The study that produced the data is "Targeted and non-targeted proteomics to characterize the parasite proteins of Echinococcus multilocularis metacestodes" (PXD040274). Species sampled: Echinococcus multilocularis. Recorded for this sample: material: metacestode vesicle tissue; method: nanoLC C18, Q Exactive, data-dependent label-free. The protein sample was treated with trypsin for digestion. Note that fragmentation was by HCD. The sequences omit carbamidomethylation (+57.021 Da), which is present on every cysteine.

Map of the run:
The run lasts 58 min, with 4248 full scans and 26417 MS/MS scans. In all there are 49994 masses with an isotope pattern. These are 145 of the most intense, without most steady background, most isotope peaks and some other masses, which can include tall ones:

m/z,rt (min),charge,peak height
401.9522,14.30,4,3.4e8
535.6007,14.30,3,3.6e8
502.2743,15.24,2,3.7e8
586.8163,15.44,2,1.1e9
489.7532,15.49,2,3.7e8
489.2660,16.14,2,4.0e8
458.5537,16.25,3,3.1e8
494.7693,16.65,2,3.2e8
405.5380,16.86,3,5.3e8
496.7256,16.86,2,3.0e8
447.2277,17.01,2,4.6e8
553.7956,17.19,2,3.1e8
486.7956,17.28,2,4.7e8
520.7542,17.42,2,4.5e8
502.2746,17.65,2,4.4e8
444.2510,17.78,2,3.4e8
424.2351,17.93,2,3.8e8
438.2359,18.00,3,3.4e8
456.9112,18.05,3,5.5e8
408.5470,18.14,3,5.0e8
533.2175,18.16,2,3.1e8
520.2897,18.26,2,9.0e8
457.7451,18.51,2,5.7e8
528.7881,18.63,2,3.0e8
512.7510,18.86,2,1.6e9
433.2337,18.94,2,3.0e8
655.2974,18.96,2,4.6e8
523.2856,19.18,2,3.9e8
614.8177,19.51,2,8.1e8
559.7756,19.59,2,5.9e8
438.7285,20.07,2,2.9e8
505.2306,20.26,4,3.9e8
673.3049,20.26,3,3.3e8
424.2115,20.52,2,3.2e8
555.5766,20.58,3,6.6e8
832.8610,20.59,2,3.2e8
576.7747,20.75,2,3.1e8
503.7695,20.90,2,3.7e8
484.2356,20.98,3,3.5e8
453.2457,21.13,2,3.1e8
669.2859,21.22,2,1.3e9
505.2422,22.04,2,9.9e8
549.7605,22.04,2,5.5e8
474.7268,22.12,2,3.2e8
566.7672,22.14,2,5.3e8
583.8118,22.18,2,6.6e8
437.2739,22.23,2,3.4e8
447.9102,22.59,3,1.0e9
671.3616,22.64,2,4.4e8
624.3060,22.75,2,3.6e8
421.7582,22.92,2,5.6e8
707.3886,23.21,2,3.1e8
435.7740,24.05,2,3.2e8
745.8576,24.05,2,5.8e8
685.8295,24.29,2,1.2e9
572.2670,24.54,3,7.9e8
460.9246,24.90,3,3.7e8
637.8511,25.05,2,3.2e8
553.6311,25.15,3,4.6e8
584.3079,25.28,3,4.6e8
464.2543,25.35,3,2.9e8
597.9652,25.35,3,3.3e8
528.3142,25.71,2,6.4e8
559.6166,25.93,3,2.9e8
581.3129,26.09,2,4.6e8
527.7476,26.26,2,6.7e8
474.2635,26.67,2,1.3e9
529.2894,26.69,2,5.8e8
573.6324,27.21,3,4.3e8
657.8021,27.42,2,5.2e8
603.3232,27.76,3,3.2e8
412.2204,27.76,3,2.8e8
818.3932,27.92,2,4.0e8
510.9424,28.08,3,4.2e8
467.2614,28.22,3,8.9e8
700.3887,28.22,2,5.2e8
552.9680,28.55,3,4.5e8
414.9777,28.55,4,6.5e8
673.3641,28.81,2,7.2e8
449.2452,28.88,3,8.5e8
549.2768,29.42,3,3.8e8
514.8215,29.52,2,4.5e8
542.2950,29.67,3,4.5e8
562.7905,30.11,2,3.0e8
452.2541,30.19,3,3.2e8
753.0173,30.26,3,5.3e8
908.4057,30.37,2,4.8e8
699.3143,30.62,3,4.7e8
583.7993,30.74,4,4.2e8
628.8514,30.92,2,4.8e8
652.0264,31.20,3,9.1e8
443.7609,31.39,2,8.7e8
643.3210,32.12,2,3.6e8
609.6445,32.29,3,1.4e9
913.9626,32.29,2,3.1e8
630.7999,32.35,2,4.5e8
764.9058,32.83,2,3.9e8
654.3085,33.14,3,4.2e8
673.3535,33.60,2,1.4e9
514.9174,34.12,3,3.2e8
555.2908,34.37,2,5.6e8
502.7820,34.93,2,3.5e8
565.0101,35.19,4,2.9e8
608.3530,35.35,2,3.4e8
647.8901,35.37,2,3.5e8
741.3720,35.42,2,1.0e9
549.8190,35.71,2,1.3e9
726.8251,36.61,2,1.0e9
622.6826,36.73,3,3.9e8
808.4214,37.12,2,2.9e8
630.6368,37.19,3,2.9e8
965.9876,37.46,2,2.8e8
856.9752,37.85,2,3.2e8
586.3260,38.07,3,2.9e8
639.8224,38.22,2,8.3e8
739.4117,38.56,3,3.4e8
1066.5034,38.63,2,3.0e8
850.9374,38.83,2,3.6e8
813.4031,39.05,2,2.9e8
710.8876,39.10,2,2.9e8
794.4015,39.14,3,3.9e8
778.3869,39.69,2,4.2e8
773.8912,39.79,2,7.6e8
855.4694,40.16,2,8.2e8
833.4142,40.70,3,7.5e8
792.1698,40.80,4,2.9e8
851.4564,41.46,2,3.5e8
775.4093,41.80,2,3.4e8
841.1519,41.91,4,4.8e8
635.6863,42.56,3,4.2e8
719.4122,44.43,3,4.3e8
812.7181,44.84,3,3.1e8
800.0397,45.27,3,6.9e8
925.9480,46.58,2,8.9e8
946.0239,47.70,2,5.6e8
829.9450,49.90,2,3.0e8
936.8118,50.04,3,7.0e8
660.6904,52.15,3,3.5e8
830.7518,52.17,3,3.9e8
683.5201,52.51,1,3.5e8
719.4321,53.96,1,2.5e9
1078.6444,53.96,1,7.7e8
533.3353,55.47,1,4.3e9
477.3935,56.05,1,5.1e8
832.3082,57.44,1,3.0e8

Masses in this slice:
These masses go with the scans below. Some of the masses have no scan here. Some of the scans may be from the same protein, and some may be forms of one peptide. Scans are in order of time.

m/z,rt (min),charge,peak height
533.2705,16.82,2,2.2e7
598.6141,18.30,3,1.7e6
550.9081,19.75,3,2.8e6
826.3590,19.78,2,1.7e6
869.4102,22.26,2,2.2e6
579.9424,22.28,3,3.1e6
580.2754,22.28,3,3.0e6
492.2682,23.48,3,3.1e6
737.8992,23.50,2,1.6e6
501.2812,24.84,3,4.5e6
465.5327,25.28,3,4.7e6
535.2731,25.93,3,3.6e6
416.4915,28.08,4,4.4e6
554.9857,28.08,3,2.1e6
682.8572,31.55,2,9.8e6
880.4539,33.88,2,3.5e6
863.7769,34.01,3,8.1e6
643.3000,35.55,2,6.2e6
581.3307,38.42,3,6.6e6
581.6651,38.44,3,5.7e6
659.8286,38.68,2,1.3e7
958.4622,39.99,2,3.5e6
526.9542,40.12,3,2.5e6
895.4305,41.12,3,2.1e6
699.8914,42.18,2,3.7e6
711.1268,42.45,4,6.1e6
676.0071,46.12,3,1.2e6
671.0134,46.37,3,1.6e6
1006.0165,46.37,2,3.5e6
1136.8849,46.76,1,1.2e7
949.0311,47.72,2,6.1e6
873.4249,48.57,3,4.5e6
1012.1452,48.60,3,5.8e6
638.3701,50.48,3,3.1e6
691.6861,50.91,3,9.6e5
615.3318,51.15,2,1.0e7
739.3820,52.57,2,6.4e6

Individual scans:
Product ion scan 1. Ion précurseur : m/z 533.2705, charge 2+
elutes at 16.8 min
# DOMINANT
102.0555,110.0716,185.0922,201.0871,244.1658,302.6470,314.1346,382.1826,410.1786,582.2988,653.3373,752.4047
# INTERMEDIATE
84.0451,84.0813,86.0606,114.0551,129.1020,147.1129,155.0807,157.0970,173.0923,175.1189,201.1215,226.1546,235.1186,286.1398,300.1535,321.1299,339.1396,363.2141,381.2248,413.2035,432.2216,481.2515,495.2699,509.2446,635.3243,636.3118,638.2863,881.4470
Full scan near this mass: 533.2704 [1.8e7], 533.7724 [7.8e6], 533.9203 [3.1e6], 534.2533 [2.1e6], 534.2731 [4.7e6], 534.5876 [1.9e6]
Marked peaks:
147.1129	y1+ +K
244.1658	y2+ +P
381.2248	y3+ +H
495.2699	y4+ +N
582.2988	y5+ +S
653.3373	y6+ +A
752.4047	y7+ +V
881.4470	y8+ +E
114.0551	b1+ +(+42.01)-A
185.0922	b2+ +A
314.1346	b3+ +E
413.2035	b4+ +V
129.1020	y1-H2O+
226.1546	y2-H2O+
363.2141	y3-H2O+
635.3243	y6-H2O+
636.3118	y6-NH3+
432.2216	y8-H2O++
86.0606	a1+
157.0970	a2+
286.1398	a3+
173.0923	internal AE-CO
201.0871	internal AE
235.1186	internal HP
300.1535	internal AEV
321.1299	internal SNH-H2O
339.1396	internal SNH
410.1786	internal ASNH
84.0451	immonium E-H2O
84.0813	immonium K-NH3
102.0555	immonium E
110.0716	immonium H
Peptide call: (+42.01)-AAEVASNHPK
How sure: 99%
Protein: 26S proteasome non-ATPase regulatory subunit 2 (EmuJ_000223600, A0A087W1P8)

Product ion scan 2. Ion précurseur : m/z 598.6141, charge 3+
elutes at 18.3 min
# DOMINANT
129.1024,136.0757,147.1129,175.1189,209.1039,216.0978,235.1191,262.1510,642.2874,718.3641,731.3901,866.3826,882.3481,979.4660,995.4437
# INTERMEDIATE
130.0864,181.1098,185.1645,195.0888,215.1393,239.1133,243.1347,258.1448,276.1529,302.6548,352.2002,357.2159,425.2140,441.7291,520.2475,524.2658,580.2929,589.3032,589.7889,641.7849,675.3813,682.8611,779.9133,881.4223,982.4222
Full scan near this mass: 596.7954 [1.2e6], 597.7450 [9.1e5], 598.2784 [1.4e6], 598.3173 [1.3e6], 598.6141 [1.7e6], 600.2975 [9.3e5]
Marked peaks:
175.1189	y1+ +R
425.2140	y3+ +SY
718.3641	y6+ +GHV
881.4223	y7+ +Y
641.7849	y11++
215.1393	b2+ +IT
352.2002	b3+ +H
589.3032	b6-H2O+
136.0757	immonium Y
642.2874	y11++ isotope
Peptide call: ITHASPSGCYGHVSYR selected as M+2
How sure: 90%
Protein: Alkaline phosphatase (alp-2, X5CHL9)

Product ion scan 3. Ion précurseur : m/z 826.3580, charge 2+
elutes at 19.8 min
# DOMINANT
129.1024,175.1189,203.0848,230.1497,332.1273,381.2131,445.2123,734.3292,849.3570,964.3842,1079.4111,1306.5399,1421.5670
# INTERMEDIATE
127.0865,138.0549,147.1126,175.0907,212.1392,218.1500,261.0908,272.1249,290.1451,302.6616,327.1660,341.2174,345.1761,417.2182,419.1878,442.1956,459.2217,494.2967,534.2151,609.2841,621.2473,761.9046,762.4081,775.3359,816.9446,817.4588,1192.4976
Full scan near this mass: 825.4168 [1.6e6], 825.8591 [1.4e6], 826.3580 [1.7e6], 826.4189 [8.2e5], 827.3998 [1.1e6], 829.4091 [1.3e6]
Marked peaks:
175.1189	y1+ +R
290.1451	y2+ +D
419.1878	y3+ +E
534.2151	y4+ +D
621.2473	y5+ +S
734.3292	y6+ +L
849.3570	y7+ +D
964.3842	y8+ +D
1079.4111	y9+ +D
1192.4976	y10+ +L
1306.5399	y11+ +N
1421.5670	y12+ +D
775.3359	y13++ +K
230.1497	b2+ +TK
345.1761	b3+ +D
459.2217	b4+ +N
212.1392	b2-H2O+
327.1660	b3-H2O+
442.1956	b4-NH3+
Peptide call: TKDNLDDDLSDEDR selected as M+1
How sure: 99%
Protein: 26S proteasome non-ATPase regulatory subunit 2 (EmuJ_000223600, A0A087W1P8)

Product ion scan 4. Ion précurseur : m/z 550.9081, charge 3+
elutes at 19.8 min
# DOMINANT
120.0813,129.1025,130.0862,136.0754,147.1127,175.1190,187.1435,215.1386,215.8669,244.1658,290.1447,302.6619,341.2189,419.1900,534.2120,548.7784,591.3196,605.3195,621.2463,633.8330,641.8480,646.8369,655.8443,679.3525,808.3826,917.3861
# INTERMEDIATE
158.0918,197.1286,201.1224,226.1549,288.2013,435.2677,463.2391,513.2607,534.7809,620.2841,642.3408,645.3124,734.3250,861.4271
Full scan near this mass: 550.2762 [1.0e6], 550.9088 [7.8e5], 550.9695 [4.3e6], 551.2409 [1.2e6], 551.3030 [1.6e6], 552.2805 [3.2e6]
Marked peaks:
175.1190	y1+ +R
290.1447	y2+ +D
419.1900	y3+ +E
534.2120	y4+ +D
621.2463	y5+ +S
734.3250	y6+ +L
917.3861	b8+
158.0918	y1-NH3+
Peptide call: TKDNLDDDLSDEDR
How sure: 90%
Protein: 26S proteasome non-ATPase regulatory subunit 2 (EmuJ_000223600, A0A087W1P8)

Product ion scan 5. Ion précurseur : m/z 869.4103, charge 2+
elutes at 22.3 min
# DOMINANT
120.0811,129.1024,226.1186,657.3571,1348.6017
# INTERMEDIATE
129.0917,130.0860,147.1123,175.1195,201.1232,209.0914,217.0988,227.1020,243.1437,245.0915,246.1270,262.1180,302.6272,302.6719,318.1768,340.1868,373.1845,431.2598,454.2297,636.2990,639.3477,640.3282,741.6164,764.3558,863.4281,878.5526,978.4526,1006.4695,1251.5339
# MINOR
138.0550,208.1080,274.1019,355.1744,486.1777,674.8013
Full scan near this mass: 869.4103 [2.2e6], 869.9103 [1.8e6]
Marked peaks:
147.1123	y1+ +K
636.2990	y5+
764.3558	y6+ +Q
863.4281	y7+ +V
978.4526	y8+ +D
1348.6017	y12+
674.8013	y12++
262.1180	b2+ +FN
129.1024	y1-H2O+
130.0860	y1-NH3+
245.0915	b2-NH3+
373.1845	b3-NH3+
274.1019	internal TGD
486.1777	internal PTGDD
120.0811	immonium F
Peptide call: FNKPTGDDVQSCLEK
How sure: 99%
Protein: phenylalanine--tRNA ligase (EmuJ_001147900, A0A068YFX1)

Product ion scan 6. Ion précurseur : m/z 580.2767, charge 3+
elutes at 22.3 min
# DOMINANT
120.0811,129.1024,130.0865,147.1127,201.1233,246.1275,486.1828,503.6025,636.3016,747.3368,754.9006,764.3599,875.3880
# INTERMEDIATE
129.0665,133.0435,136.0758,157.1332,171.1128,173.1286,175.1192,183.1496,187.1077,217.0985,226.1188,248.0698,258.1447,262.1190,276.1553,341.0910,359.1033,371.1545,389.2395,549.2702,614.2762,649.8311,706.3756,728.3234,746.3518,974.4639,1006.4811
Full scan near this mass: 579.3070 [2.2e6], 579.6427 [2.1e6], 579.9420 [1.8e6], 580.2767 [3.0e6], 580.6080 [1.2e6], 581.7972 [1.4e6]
Marked peaks:
147.1127	y1+ +K
276.1553	y2+ +E
389.2395	y3+ +L
549.2702	y4+ +C
636.3016	y5+ +S
764.3599	y6+ +Q
262.1190	b2+ +FN
875.3880	b8+
974.4639	b9+ +V
129.1024	y1-H2O+
130.0865	y1-NH3+
258.1447	y2-H2O+
746.3518	y6-H2O+
747.3368	y6-NH3+
248.0698	internal SC
371.1545	internal PTGD
486.1828	internal PTGDD
120.0811	immonium F
133.0435	immonium C(cam)
Peptide call: FNKPTGDDVQSCLEK selected as M+1
How sure: 99%
Protein: phenylalanine--tRNA ligase (EmuJ_001147900, A0A068YFX1)

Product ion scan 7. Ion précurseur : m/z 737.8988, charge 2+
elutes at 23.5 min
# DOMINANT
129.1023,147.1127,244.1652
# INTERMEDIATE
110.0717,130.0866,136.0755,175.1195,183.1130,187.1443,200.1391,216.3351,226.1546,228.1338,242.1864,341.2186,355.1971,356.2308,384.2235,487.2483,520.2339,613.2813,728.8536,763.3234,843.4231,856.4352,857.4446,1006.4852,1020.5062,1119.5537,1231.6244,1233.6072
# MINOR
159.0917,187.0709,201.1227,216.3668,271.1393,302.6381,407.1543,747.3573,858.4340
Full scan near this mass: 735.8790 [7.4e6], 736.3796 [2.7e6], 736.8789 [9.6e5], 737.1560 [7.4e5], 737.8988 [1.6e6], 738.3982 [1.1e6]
Marked peaks:
147.1127	y1+ +K
244.1652	y2+ +P
487.2483	y4+ +QD
843.4231	y7+ +ENI
1006.4852	y8+ +Y
1119.5537	y9+ +I
1233.6072	y10+ +N
242.1864	b2+ +IK
356.2308	b3+ +N
1231.6244	b10+
129.1023	y1-H2O+
130.0866	y1-NH3+
226.1546	y2-H2O+
857.4446	b7-H2O+
858.4340	b7-NH3+
200.1391	internal NI-CO
228.1338	internal NI
407.1543	internal YEN
136.0755	immonium Y
Peptide call: IKNIYENIQDPK
How sure: 99%
Protein: 26S proteasome non-ATPase regulatory subunit 2 (EmuJ_000223600, A0A087W1P8)

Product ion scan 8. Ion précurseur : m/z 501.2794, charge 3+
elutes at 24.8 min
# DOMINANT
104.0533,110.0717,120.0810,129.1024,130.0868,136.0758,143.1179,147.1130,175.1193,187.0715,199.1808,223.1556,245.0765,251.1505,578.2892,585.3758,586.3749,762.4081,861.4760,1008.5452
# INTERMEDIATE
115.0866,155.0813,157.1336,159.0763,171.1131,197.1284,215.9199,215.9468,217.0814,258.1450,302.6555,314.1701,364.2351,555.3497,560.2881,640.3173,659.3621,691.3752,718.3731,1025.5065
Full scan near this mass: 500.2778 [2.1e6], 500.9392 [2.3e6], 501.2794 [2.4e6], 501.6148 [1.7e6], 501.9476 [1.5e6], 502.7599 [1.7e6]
Marked peaks:
147.1130	y1+ +K
1025.5065	y8+
364.2351	b3+ +LLH
129.1024	y1-H2O+
130.0868	y1-NH3+
258.1450	y2-H2O+
199.1808	a2+
110.0717	immonium H
136.0758	immonium Y
Peptide call: LLHILSEKYEEK
How sure: 90%
Protein: 26S proteasome non-ATPase regulatory subunit 2 (EmuJ_000223600, A0A087W1P8)
Likely interfering peptide: AVANHFVALSTNTR, charge 3, m/z 500.94; its peaks: b2+ 171.1131, y1+ 175.1193, y5+ 578.2892, b6+ 640.3173, y6+ 691.3752, y7+ 762.4081, y8+ 861.4760, y9+ 1008.5452

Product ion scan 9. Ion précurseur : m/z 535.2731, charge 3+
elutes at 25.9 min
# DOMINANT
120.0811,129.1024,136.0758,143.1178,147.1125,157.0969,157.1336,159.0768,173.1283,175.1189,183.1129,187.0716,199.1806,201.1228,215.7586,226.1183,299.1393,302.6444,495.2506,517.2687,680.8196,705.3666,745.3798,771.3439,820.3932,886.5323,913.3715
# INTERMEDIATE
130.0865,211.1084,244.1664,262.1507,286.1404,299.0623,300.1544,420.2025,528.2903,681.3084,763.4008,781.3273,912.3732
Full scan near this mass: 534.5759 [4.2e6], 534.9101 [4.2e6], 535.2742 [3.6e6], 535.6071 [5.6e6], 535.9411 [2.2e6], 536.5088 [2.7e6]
Marked peaks:
175.1189	y1+ +R
262.1507	y2+ +S
705.3666	y6+
820.3932	y7+ +D
680.8196	y12-NH3++
199.1806	a2+
Peptide call: LIQDEGKDGSWLSR
How sure: 90%
Protein: 26S proteasome non-ATPase regulatory subunit 2 (EmuJ_000223600, A0A087W1P8)

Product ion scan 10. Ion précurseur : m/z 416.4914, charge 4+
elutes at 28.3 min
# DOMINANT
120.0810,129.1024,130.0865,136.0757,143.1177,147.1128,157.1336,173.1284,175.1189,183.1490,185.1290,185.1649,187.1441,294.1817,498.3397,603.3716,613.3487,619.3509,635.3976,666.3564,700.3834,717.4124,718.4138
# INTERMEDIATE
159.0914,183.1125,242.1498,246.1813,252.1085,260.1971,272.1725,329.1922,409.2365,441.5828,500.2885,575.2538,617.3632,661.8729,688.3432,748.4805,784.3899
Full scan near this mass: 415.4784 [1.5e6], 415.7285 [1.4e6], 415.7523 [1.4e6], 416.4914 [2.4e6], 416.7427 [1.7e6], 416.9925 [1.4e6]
Marked peaks:
175.1189	y1+ +R
498.3397	y4+ +PLL
635.3976	y5+ +H
748.4805	y6+ +L
500.2885	y9++ +GGH
613.3487	y11++ +PE
409.2365	y11+++
661.8729	y12++ +P
441.5828	y12+++
185.1290	b2+ +AL
242.1498	b3+ +G
157.1336	a2+
252.1085	internal GGH
294.1817	internal VPP
575.2538	internal PPEGGH
Peptide call: ALGVPPEGGHLHPLLR
How sure: 99%
Protein: phenylalanine--tRNA ligase (EmuJ_001147900, A0A068YFX1)

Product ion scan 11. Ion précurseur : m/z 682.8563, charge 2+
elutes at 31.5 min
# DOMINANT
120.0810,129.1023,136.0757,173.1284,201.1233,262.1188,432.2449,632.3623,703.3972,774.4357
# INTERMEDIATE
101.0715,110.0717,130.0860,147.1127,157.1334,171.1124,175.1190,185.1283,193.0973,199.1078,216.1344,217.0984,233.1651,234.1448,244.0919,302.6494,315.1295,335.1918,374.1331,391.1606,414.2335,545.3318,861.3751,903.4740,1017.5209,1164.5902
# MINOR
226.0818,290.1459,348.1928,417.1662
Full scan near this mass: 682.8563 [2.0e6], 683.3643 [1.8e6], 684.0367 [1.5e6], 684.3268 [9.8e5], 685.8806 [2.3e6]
Marked peaks:
147.1127	y1+ +K
234.1448	y2+ +S
335.1918	y3+ +T
432.2449	y4+ +P
545.3318	y5+ +L
632.3623	y6+ +S
703.3972	y7+ +A
774.4357	y8+ +A
903.4740	y9+ +E
1017.5209	y10+ +N
1164.5902	y11+ +F
201.1233	b2+ +SI
348.1928	b3+ +F
129.1023	y1-H2O+
130.0860	y1-NH3+
216.1344	y2-H2O+
414.2335	y4-H2O+
173.1284	a2+
171.1124	internal PT-CO
199.1078	internal PT
226.0818	internal NE-H2O
244.0919	internal NE
262.1188	internal FN
315.1295	internal NEA
391.1606	internal FNE
120.0810	immonium F
Peptide call: SIFNEAASLPTSK
How sure: 99%
Protein: 26S proteasome non-ATPase regulatory subunit 2 (EmuJ_000223600, A0A087W1P8)

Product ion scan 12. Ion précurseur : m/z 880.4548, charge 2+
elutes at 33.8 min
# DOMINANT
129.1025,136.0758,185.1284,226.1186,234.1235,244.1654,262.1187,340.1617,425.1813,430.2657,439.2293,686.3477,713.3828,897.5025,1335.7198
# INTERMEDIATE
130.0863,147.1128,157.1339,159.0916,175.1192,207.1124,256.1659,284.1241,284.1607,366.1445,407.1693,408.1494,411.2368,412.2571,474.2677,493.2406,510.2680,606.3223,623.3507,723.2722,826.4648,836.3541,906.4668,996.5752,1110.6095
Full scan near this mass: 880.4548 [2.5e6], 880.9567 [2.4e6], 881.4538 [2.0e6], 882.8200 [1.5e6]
Marked peaks:
147.1128	y1+ +K
430.2657	y4+ +PSV
713.3828	y7+ +PAD
826.4648	y8+ +L
897.5025	y9+ +A
996.5752	y10+ +V
1110.6095	y11+ +N
1335.7198	y13+ +PQ
262.1187	b2+ +NF
425.1813	b3+ +Y
129.1025	y1-H2O+
130.0863	y1-NH3+
412.2571	y4-H2O+
407.1693	b3-H2O+
234.1235	a2+
157.1339	internal AL-CO
185.1284	internal AL
226.1186	internal PQ
284.1241	internal PAD
284.1607	internal PSV
340.1617	internal PQN
439.2293	internal PQNV
510.2680	internal PQNVA
623.3507	internal PQNVAL
136.0758	immonium Y
Peptide call: NFYPQNVALPADPSVK
How sure: 99%
Protein: Alkaline phosphatase (alp-2, X5CHL9)

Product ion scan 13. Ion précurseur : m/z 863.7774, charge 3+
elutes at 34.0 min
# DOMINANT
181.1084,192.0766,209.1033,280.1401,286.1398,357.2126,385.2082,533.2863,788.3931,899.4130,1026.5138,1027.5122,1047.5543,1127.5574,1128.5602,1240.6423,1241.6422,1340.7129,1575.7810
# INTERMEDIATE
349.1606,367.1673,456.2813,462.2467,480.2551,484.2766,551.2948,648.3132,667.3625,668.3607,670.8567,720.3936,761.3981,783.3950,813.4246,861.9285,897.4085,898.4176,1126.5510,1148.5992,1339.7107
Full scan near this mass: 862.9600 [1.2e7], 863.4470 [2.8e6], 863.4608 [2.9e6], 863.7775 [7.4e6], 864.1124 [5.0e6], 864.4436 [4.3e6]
Marked peaks: none made
Peptide call: none found

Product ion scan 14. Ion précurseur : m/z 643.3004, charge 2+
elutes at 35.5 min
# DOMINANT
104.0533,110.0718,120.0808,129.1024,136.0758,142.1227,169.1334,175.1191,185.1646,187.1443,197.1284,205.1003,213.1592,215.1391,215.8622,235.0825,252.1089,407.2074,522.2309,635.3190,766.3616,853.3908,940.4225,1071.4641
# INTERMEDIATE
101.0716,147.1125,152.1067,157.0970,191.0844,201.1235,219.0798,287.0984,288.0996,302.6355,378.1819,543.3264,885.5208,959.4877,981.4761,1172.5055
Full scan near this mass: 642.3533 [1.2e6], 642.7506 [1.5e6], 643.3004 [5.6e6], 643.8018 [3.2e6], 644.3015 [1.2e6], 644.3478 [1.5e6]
Marked peaks:
175.1191	y1+ +R
407.2074	y3+ +TM
522.2309	y4+ +D
635.3190	y5+ +L
766.3616	y6+ +M
853.3908	y7+ +S
940.4225	y8+ +S
1071.4641	y9+ +M
1172.5055	y10+ +T
215.1391	b2+ +LT
197.1284	b2-H2O+
187.1443	a2+
191.0844	internal MS-CO
219.0798	internal MS
104.0533	immonium M
Peptide call: LTMSSMLDTMR
How sure: 99%
Protein: 26S proteasome non-ATPase regulatory subunit 2 (EmuJ_000223600, A0A087W1P8)

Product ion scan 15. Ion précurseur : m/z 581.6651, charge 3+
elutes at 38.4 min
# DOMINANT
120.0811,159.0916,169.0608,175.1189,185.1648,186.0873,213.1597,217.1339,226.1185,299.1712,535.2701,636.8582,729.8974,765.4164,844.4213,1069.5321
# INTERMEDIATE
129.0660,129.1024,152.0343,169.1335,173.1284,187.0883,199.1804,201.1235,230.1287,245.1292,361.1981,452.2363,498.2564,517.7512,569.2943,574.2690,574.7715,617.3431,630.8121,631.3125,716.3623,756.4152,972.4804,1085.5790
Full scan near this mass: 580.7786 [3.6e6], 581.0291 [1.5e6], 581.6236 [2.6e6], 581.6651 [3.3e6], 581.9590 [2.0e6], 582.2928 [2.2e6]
Marked peaks:
175.1189	y1+ +R
617.3431	y5+
636.8582	y11++
729.8974	y12++ +W
765.4164	y13++ +A
213.1597	b2+ +VI
756.4152	y6-NH3+
1085.5790	y9-NH3+
185.1648	a2+
159.0916	immonium W
Peptide call: VIAWGLSLERPTMIR selected as M+1
How sure: 90%
Protein: phenylalanine--tRNA ligase (EmuJ_001147900, A0A068YFX1)

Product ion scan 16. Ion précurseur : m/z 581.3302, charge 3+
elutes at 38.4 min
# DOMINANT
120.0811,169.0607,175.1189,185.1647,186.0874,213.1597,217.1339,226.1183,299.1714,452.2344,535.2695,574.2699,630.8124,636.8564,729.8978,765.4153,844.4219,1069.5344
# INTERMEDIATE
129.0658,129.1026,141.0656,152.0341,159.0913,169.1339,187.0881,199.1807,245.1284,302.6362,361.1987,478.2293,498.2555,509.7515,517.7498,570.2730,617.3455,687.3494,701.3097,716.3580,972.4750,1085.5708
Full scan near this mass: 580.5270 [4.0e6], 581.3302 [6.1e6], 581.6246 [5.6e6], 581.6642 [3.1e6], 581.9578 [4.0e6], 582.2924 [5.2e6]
Marked peaks:
175.1189	y1+ +R
617.3455	y5+
636.8564	y11++
729.8978	y12++ +W
765.4153	y13++ +A
213.1597	b2+ +VI
1085.5708	y9-NH3+
185.1647	a2+
159.0913	immonium W
Peptide call: VIAWGLSLERPTMIR
How sure: 90%
Protein: phenylalanine--tRNA ligase (EmuJ_001147900, A0A068YFX1)
Likely interfering peptide: GQLMPFPQQFAHWR, charge 3, m/z 581.62; its peaks: b2+ 186.0874, b3+ 299.1714, y2+ 361.1987, y3+ 498.2555, y5+ 716.3580, y6+ 844.4219, y7+ 972.4750, y8+ 1069.5344

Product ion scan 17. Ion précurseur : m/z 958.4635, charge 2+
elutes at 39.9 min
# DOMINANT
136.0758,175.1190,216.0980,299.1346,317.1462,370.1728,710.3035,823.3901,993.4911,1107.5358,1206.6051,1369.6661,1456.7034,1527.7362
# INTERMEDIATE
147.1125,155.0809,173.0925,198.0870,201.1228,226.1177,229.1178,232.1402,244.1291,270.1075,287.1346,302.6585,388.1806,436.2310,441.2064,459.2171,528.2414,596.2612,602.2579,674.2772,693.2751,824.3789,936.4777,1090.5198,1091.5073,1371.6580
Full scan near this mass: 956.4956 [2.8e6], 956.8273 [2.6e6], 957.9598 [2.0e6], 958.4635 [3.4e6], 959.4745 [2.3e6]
Marked peaks:
175.1190	y1+ +R
232.1402	y2+ +G
436.2310	y4+ +GF
596.2612	y5+ +C
710.3035	y6+ +N
823.3901	y7+ +I
936.4777	y8+ +L
993.4911	y9+ +G
1107.5358	y10+ +N
1206.6051	y11+ +V
1369.6661	y12+ +Y
1456.7034	y13+ +S
1527.7362	y14+ +A
216.0980	b2+ +TN
317.1462	b3+ +T
388.1806	b4+ +A
459.2171	b5+ +A
693.2751	y6-NH3+
1090.5198	y10-NH3+
198.0870	b2-H2O+
299.1346	b3-H2O+
370.1728	b4-H2O+
441.2064	b5-H2O+
528.2414	b6-H2O+
155.0809	internal TA-H2O
173.0925	internal TA
226.1177	internal TAA-H2O
244.1291	internal TAA
287.1346	internal NTA
136.0758	immonium Y
Peptide call: TNTAASYVNGLINCGFGR selected as M+1
How sure: 99%
Protein: 26S proteasome non-ATPase regulatory subunit 2 (EmuJ_000223600, A0A087W1P8)

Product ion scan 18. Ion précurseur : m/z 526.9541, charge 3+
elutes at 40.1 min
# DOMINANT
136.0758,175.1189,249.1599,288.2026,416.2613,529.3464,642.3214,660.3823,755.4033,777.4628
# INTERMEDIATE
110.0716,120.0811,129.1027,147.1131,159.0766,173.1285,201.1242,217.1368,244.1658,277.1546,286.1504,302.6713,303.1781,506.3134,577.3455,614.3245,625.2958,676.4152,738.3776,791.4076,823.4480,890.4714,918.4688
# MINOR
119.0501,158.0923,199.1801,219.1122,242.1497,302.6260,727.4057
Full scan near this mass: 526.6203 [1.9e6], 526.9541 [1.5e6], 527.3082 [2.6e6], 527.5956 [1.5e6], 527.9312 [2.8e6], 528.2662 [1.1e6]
Marked peaks:
175.1189	y1+ +R
303.1781	y2+ +Q
416.2613	y3+ +L
529.3464	y4+ +L
660.3823	y5+ +M
823.4480	y6+ +Y
242.1497	b2+ +QL
642.3214	b5+ +RDE
755.4033	b6+ +L
918.4688	b7+ +Y
158.0923	y1-NH3+
286.1504	y2-NH3+
625.2958	b5-NH3+
738.3776	b6-NH3+
614.3245	a5+
727.4057	a6+
890.4714	a7+
249.1599	internal LY-CO
277.1546	internal LY
136.0758	immonium Y
Peptide call: QLRDELYMLLQR selected as M+1
How sure: 99%
Protein: 26S proteasome non-ATPase regulatory subunit 2 (EmuJ_000223600, A0A087W1P8)

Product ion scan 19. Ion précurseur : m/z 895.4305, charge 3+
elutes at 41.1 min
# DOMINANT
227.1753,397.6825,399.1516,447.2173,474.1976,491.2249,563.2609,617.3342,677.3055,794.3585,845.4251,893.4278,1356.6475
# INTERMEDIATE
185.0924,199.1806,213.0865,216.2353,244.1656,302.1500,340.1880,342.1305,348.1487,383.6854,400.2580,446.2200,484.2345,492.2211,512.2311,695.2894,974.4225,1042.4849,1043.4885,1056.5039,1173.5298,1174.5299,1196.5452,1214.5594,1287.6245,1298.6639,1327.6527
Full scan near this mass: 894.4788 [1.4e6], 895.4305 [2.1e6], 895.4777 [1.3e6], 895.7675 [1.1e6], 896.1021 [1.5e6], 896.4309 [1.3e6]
Marked peaks:
617.3342	y5+
845.4251	y7+ +PM
1356.6475	y12+
695.2894	b6+
348.1487	b6++
794.3585	b7+ +V
397.6825	b7++
893.4278	b8+ +V
447.2173	b8++
1214.5594	b11+ +YSA
1327.6527	b12+ +I
563.2609	b10-H2O++
1196.5452	b11-H2O+
185.0924	internal PD-CO
213.0865	internal PD
340.1880	internal PEL
342.1305	internal PDE
399.1516	internal PDEG
Peptide call: HGSHEFVVYSAIPDEGIPMPELMK selected as M+1
How sure: 90%
Protein: phenylalanine--tRNA ligase (EmuJ_001147900, A0A068YFX1)

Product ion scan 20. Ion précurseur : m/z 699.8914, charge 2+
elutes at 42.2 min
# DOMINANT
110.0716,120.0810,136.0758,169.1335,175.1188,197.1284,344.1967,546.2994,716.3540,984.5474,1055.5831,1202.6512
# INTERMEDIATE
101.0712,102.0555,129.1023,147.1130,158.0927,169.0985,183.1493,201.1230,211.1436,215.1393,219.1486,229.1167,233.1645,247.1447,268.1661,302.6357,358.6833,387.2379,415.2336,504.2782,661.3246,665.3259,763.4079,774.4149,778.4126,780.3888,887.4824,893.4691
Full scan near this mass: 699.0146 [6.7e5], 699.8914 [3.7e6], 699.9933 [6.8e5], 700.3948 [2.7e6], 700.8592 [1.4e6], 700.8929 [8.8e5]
Marked peaks:
175.1188	y1+ +R
546.2994	y5+
661.3246	y6+ +D
774.4149	y7+ +L
984.5474	y9+ +PL
1055.5831	y10+ +A
1202.6512	y11+ +F
197.1284	b2+ +PV
344.1967	b3+ +F
415.2336	b4+ +A
158.0927	y1-NH3+
169.1335	a2+
387.2379	a4+
169.0985	internal AP
183.1493	internal PL-CO
201.1230	internal LS
211.1436	internal PL
219.1486	internal VF-CO
229.1167	internal LD
247.1447	internal VF
120.0810	immonium F
Peptide call: PVFAPLLDLSNGR
How sure: 99%
Protein: Aldo keto reductase family 1 member B4 (EmuJ_000523800, A0A068XZU8)

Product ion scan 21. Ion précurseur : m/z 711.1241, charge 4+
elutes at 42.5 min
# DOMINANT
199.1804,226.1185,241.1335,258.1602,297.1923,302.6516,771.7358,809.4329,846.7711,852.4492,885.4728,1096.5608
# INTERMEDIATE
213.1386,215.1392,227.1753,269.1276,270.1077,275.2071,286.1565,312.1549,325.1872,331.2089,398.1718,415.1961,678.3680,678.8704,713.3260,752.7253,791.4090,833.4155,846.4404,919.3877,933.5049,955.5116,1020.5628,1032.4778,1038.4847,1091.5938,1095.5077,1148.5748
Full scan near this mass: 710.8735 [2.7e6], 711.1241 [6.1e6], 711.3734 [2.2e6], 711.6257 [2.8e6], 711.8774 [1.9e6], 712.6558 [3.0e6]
Marked peaks:
331.2089	y3+ +GVR
955.5116	y9+
678.3680	y12++ +MLR
791.4090	y14++ +PE
752.7253	y20+++
771.7358	y21+++ +G
809.4329	y22+++ +I
852.4492	y23+++ +E
885.4728	y24+++ +V
286.1565	b2+ +WV
415.1961	b3+ +E
1148.5748	y21-NH3++
258.1602	a2+
678.8704	y12++ isotope
Peptide call: WVEIGNSGIFRPEMLRPMGLPEGVR selected as M+1
How sure: 90%
Protein: phenylalanine--tRNA ligase (EmuJ_001147900, A0A068YFX1)

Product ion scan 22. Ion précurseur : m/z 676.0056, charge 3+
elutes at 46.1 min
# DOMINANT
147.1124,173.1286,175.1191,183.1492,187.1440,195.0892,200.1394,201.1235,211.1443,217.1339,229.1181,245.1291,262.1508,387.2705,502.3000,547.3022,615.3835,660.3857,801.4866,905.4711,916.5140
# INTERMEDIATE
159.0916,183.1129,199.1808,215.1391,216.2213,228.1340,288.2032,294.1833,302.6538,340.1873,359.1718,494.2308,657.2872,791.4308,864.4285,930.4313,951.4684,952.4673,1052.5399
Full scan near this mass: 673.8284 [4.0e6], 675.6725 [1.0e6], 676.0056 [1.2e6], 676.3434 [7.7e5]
Marked peaks: none made
Peptide call: no peptide assigned

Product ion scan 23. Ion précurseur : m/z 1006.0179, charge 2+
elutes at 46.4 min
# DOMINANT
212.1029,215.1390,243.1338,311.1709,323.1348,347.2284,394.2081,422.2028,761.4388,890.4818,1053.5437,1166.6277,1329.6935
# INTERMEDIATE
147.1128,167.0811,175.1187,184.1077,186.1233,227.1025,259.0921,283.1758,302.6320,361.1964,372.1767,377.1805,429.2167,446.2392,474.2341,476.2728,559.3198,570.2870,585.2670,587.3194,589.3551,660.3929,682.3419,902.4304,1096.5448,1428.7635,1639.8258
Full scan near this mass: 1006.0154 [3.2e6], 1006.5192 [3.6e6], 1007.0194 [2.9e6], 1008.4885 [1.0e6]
Marked peaks:
147.1128	y1+ +K
347.2284	y3+ +SL
476.2728	y4+ +E
589.3551	y5+ +L
660.3929	y6+ +A
761.4388	y7+ +T
890.4818	y8+ +E
1053.5437	y9+ +Y
1166.6277	y10+ +L
1329.6935	y11+ +Y
1428.7635	y12+ +V
243.1338	b2+ +LE
372.1767	b3+ +E
682.3419	b6+ +PNV
215.1390	a2+
184.1077	internal PN-CO
212.1029	internal PN
227.1025	internal EP
259.0921	internal EE
311.1709	internal PNV
377.1805	internal NVY
474.2341	internal PNVY
587.3194	internal PNVYL
Peptide call: LEEPNVYLYETALESLK
How sure: 99%
Protein: 26S proteasome non-ATPase regulatory subunit 2 (EmuJ_000223600, A0A087W1P8)

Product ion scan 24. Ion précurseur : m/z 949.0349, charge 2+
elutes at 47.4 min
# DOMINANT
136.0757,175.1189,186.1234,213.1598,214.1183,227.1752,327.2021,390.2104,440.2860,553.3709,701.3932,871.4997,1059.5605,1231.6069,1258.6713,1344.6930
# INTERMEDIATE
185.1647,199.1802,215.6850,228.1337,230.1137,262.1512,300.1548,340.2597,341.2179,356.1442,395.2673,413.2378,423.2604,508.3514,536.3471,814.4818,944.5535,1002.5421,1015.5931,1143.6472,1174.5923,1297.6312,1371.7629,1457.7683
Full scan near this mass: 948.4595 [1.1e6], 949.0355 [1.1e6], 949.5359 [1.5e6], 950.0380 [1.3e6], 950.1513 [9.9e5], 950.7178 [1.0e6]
Marked peaks:
175.1189	y1+ +R
390.2104	y4+ +SAG
701.3932	y7+ +PTI
814.4818	y8+ +L
871.4997	y9+ +G
1002.5421	y10+ +M
1059.5605	y11+ +G
1174.5923	y12+ +D
1231.6069	y13+ +G
1344.6930	y14+ +L
1457.7683	y15+ +L
214.1183	b2+ +NV
327.2021	b3+ +I
440.2860	b4+ +L
553.3709	b5+ +L
423.2604	b4-NH3+
536.3471	b5-NH3+
186.1234	a2+
185.1647	internal VI-CO
199.1802	internal IL-CO
213.1598	internal VI
227.1752	internal IL
340.2597	internal ILL
Peptide call: NVILLLGDGMGLPTISAGR
How sure: 99%
Protein: Alkaline phosphatase (alp-2, X5CHL9)

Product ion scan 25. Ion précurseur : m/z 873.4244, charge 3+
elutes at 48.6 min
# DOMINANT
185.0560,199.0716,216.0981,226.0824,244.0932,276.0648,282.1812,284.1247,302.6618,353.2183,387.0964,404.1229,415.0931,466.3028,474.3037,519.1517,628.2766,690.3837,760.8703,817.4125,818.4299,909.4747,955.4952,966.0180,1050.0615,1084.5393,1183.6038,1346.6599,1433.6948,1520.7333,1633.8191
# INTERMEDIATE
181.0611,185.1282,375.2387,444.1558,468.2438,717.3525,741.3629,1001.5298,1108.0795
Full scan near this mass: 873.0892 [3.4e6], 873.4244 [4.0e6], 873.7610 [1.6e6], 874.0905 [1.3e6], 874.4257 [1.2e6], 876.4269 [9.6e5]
Marked peaks:
375.2387	y3+ +LSR
474.3037	y4+ +V
690.3837	y6+ +TD
818.4299	y7+ +Q
955.4952	y8+ +H
1084.5393	y9+ +E
1183.6038	y10+ +V
1346.6599	y11+ +Y
1433.6948	y12+ +S
717.3525	y12++
1520.7333	y13+ +S
760.8703	y13++
1633.8191	y14+ +L
817.4125	y14++
909.4747	y16++ +AL
966.0180	y17++ +L
1001.5298	y18++ +A
1050.0615	y19++ +P
244.0932	b2+ +NE
404.1229	b3+ +C
519.1517	b4+ +D
226.0824	b2-H2O+
387.0964	b3-NH3+
216.0981	a2+
185.1282	internal AL
276.0648	internal CD
282.1812	internal PAL
284.1247	internal DPA
353.2183	internal PALA
444.1558	internal CDPA
466.3028	internal PALAL
Peptide call: NECDPALALLSSYVEHQTDVLSR selected as M+1
How sure: 99%
Protein: 26S proteasome non-ATPase regulatory subunit 2 (EmuJ_000223600, A0A087W1P8)

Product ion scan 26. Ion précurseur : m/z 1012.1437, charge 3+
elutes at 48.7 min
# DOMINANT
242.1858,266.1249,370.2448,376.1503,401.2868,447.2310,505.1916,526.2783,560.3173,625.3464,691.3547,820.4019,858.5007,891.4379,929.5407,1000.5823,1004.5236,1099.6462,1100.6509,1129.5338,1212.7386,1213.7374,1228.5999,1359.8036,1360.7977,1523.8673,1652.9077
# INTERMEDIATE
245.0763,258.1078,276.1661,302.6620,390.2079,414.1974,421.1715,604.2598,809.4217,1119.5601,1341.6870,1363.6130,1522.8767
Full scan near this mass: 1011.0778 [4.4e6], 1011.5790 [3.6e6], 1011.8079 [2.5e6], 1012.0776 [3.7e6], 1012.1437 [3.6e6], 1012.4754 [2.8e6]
Marked peaks:
276.1661	y2+ +TR
390.2079	y3+ +N
447.2310	y4+ +G
560.3173	y5+ +L
691.3547	y6+ +M
820.4019	y7+ +E
891.4379	y8+ +A
1004.5236	y9+ +L
1119.5601	y10+ +D
1363.6130	y12+ +DE
266.1249	b2+ +HQ
526.2783	b4+ +FI
625.3464	b5+ +V
1129.5338	b9+
1228.5999	b10+ +V
1341.6870	b11+ +I
245.0763	internal DE
376.1503	internal PYD
505.1916	internal PYDE
604.2598	internal PYDEV
Peptide call: HQFIVPYDEVIAEEDEDLAEMLGNTR selected as M+1
How sure: 99%
Protein: 26S proteasome non-ATPase regulatory subunit 2 (EmuJ_000223600, A0A087W1P8)

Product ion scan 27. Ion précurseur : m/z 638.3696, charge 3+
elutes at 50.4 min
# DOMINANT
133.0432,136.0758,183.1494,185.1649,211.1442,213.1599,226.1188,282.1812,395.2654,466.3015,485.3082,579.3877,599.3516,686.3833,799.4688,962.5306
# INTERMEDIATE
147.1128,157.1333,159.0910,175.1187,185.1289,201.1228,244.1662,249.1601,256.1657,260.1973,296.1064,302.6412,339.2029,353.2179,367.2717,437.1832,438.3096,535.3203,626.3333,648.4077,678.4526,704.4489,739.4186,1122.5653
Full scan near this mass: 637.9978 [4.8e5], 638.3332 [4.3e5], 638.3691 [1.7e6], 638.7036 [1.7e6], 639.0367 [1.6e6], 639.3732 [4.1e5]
Marked peaks:
147.1128	y1+ +K
260.1973	y2+ +L
485.3082	y4+ +PQ
599.3516	y5+ +N
686.3833	y6+ +S
799.4688	y7+ +I
962.5306	y8+ +Y
1122.5653	y9+ +C
213.1599	b2+ +IV
678.4526	b7+
185.1649	a2+
157.1333	internal LA-CO
183.1494	internal PL-CO
185.1289	internal LA
201.1228	internal IS
211.1442	internal PL
226.1188	internal PQ
256.1657	internal ALA
282.1812	internal PLA
339.2029	internal PQL
395.2654	internal PLAL
437.1832	internal LCY
466.3015	internal PLALA
579.3877	internal PLALAL
133.0432	immonium C(cam)
136.0758	immonium Y
Peptide call: IVPLALALCYISNPQLK
How sure: 99%
Protein: 26S proteasome non-ATPase regulatory subunit 2 (EmuJ_000223600, A0A087W1P8)

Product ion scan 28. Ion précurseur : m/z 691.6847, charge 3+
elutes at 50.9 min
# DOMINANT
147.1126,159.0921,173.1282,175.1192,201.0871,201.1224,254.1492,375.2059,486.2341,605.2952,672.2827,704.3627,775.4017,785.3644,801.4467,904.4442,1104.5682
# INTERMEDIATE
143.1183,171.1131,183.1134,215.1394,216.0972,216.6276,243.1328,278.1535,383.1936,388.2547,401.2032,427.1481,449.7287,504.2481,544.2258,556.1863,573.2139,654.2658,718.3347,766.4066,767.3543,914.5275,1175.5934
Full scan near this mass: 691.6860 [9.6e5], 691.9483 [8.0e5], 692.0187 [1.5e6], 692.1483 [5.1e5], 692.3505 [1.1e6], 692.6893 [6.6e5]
Marked peaks:
147.1126	y1+ +K
278.1535	y2+ +M
375.2059	y3+ +P
504.2481	y4+ +E
605.2952	y5+ +T
704.3627	y6+ +V
775.4017	y7+ +A
904.4442	y8+ +E
1104.5682	y10+ +SL
1175.5934	y11+ +A
573.2139	b5+
672.2827	b6+ +V
785.3644	b7+ +I
486.2341	y4-H2O+
427.1481	b4-NH3+
556.1863	b5-NH3+
654.2658	b6-H2O+
767.3543	b7-H2O+
216.0972	a2+
143.1183	internal AV-CO
171.1131	internal AV
173.1282	internal SL-CO
183.1134	internal SL-H2O
201.0871	internal EA
201.1224	internal SL
215.1394	internal LE-CO
243.1328	internal LE
401.2032	internal ASLE
Peptide call: QDEAEVILASLEAVTEPMK
How sure: 99%
Protein: 26S proteasome non-ATPase regulatory subunit 2 (EmuJ_000223600, A0A087W1P8)

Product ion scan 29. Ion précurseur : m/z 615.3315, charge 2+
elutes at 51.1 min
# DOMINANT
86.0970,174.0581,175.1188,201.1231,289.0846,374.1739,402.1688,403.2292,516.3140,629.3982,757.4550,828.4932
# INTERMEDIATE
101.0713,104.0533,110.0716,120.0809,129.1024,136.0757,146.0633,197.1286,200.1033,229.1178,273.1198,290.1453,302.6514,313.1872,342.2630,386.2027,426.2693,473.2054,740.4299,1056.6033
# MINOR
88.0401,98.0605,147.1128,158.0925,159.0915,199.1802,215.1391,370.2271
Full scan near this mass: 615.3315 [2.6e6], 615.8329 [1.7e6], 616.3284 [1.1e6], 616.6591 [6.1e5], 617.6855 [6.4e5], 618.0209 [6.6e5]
Marked peaks:
175.1188	y1+ +R
290.1453	y2+ +D
403.2292	y3+ +L
516.3140	y4+ +I
629.3982	y5+ +I
757.4550	y6+ +Q
828.4932	y7+ +A
1056.6033	y9+ +DI
174.0581	b1+ +(+42.01)-M
289.0846	b2+ +D
402.1688	b3+ +I
473.2054	b4+ +A
158.0925	y1-NH3+
273.1198	y2-NH3+
386.2027	y3-NH3+
740.4299	y6-NH3+
370.2271	y6-H2O++
146.0633	a1+
374.1739	a3+
200.1033	internal AQ
201.1231	internal DI-CO
229.1178	internal DI
313.1872	internal IAQ
426.2693	internal IAQI
86.0970	immonium L/I
88.0401	immonium D
101.0713	immonium Q
104.0533	immonium M
Peptide call: (+42.01)-MDIAQIILDR
How sure: 99%
Protein: phenylalanine--tRNA ligase (EmuJ_001147900, A0A068YFX1)

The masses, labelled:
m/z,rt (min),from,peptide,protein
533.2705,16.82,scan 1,(+42.01)-AAEVASNHPK,26S proteasome non-ATPase regulatory subunit 2 (A0A087W1P8)
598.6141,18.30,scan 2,ITHASPSGCYGHVSYR selected as M+2,alp-2
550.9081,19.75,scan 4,TKDNLDDDLSDEDR,26S proteasome non-ATPase regulatory subunit 2 (A0A087W1P8)
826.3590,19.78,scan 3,TKDNLDDDLSDEDR selected as M+1,26S proteasome non-ATPase regulatory subunit 2 (A0A087W1P8)
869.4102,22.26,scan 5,FNKPTGDDVQSCLEK,phenylalanine--tRNA ligase (A0A068YFX1)
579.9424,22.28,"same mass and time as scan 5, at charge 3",FNKPTGDDVQSCLEK,phenylalanine--tRNA ligase (A0A068YFX1)
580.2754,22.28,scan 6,FNKPTGDDVQSCLEK selected as M+1,phenylalanine--tRNA ligase (A0A068YFX1)
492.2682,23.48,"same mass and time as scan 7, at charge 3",IKNIYENIQDPK,26S proteasome non-ATPase regulatory subunit 2 (A0A087W1P8)
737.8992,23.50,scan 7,IKNIYENIQDPK,26S proteasome non-ATPase regulatory subunit 2 (A0A087W1P8)
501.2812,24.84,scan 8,LLHILSEKYEEK,26S proteasome non-ATPase regulatory subunit 2 (A0A087W1P8)
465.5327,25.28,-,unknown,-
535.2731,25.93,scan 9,LIQDEGKDGSWLSR,26S proteasome non-ATPase regulatory subunit 2 (A0A087W1P8)
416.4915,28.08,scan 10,ALGVPPEGGHLHPLLR,phenylalanine--tRNA ligase (A0A068YFX1)
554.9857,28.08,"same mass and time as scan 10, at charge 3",ALGVPPEGGHLHPLLR,phenylalanine--tRNA ligase (A0A068YFX1)
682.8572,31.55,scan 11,SIFNEAASLPTSK,26S proteasome non-ATPase regulatory subunit 2 (A0A087W1P8)
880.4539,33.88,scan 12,NFYPQNVALPADPSVK,alp-2
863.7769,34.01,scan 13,unknown,-
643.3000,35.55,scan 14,LTMSSMLDTMR,26S proteasome non-ATPase regulatory subunit 2 (A0A087W1P8)
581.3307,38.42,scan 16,VIAWGLSLERPTMIR,phenylalanine--tRNA ligase (A0A068YFX1)
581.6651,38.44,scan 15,VIAWGLSLERPTMIR selected as M+1,phenylalanine--tRNA ligase (A0A068YFX1)
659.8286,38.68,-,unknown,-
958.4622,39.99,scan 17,TNTAASYVNGLINCGFGR selected as M+1,26S proteasome non-ATPase regulatory subunit 2 (A0A087W1P8)
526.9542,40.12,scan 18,QLRDELYMLLQR selected as M+1,26S proteasome non-ATPase regulatory subunit 2 (A0A087W1P8)
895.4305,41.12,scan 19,HGSHEFVVYSAIPDEGIPMPELMK selected as M+1,phenylalanine--tRNA ligase (A0A068YFX1)
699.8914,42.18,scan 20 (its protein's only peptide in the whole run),PVFAPLLDLSNGR,Aldo keto reductase family 1 member B4 (A0A068XZU8) (rests on one peptide)
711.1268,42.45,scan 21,WVEIGNSGIFRPEMLRPMGLPEGVR selected as M+1,phenylalanine--tRNA ligase (A0A068YFX1)
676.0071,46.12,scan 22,unknown,-
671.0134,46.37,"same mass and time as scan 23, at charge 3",LEEPNVYLYETALESLK,26S proteasome non-ATPase regulatory subunit 2 (A0A087W1P8)
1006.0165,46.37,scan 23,LEEPNVYLYETALESLK,26S proteasome non-ATPase regulatory subunit 2 (A0A087W1P8)
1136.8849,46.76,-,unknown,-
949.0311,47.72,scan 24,NVILLLGDGMGLPTISAGR,alp-2
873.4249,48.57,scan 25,NECDPALALLSSYVEHQTDVLSR selected as M+1,26S proteasome non-ATPase regulatory subunit 2 (A0A087W1P8)
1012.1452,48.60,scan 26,HQFIVPYDEVIAEEDEDLAEMLGNTR selected as M+1,26S proteasome non-ATPase regulatory subunit 2 (A0A087W1P8)
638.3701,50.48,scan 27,IVPLALALCYISNPQLK,26S proteasome non-ATPase regulatory subunit 2 (A0A087W1P8)
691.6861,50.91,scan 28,QDEAEVILASLEAVTEPMK,26S proteasome non-ATPase regulatory subunit 2 (A0A087W1P8)
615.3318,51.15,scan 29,(+42.01)-MDIAQIILDR,phenylalanine--tRNA ligase (A0A068YFX1)
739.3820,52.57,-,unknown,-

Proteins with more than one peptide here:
- Scans 1, 3, 4, 7, 8, 9, 11, 14, 17, 18, 23, 25, 26, 27 and 28: 14 peptides of 26S proteasome non-ATPase regulatory subunit 2 (EmuJ_000223600, A0A087W1P8). These scans cover residues 2-11, 20-62, 89-100, 275-287, 306-331, 364-392, 395-408, 464-486, 578-596, 620-631 and 764-780 of its 987 residues.
- Scans 2, 12 and 24: 3 peptides of Alkaline phosphatase (alp-2, X5CHL9). These scans cover residues 93-111, 210-225 and 270-285 of its 544 residues.
- Scans 5, 6, 10, 15, 16, 19, 21 and 29: 6 peptides of phenylalanine--tRNA ligase (EmuJ_001147900, A0A068YFX1). These scans cover residues 1-10, 69-92, 125-139, 206-221 and 424-463 of its 493 residues.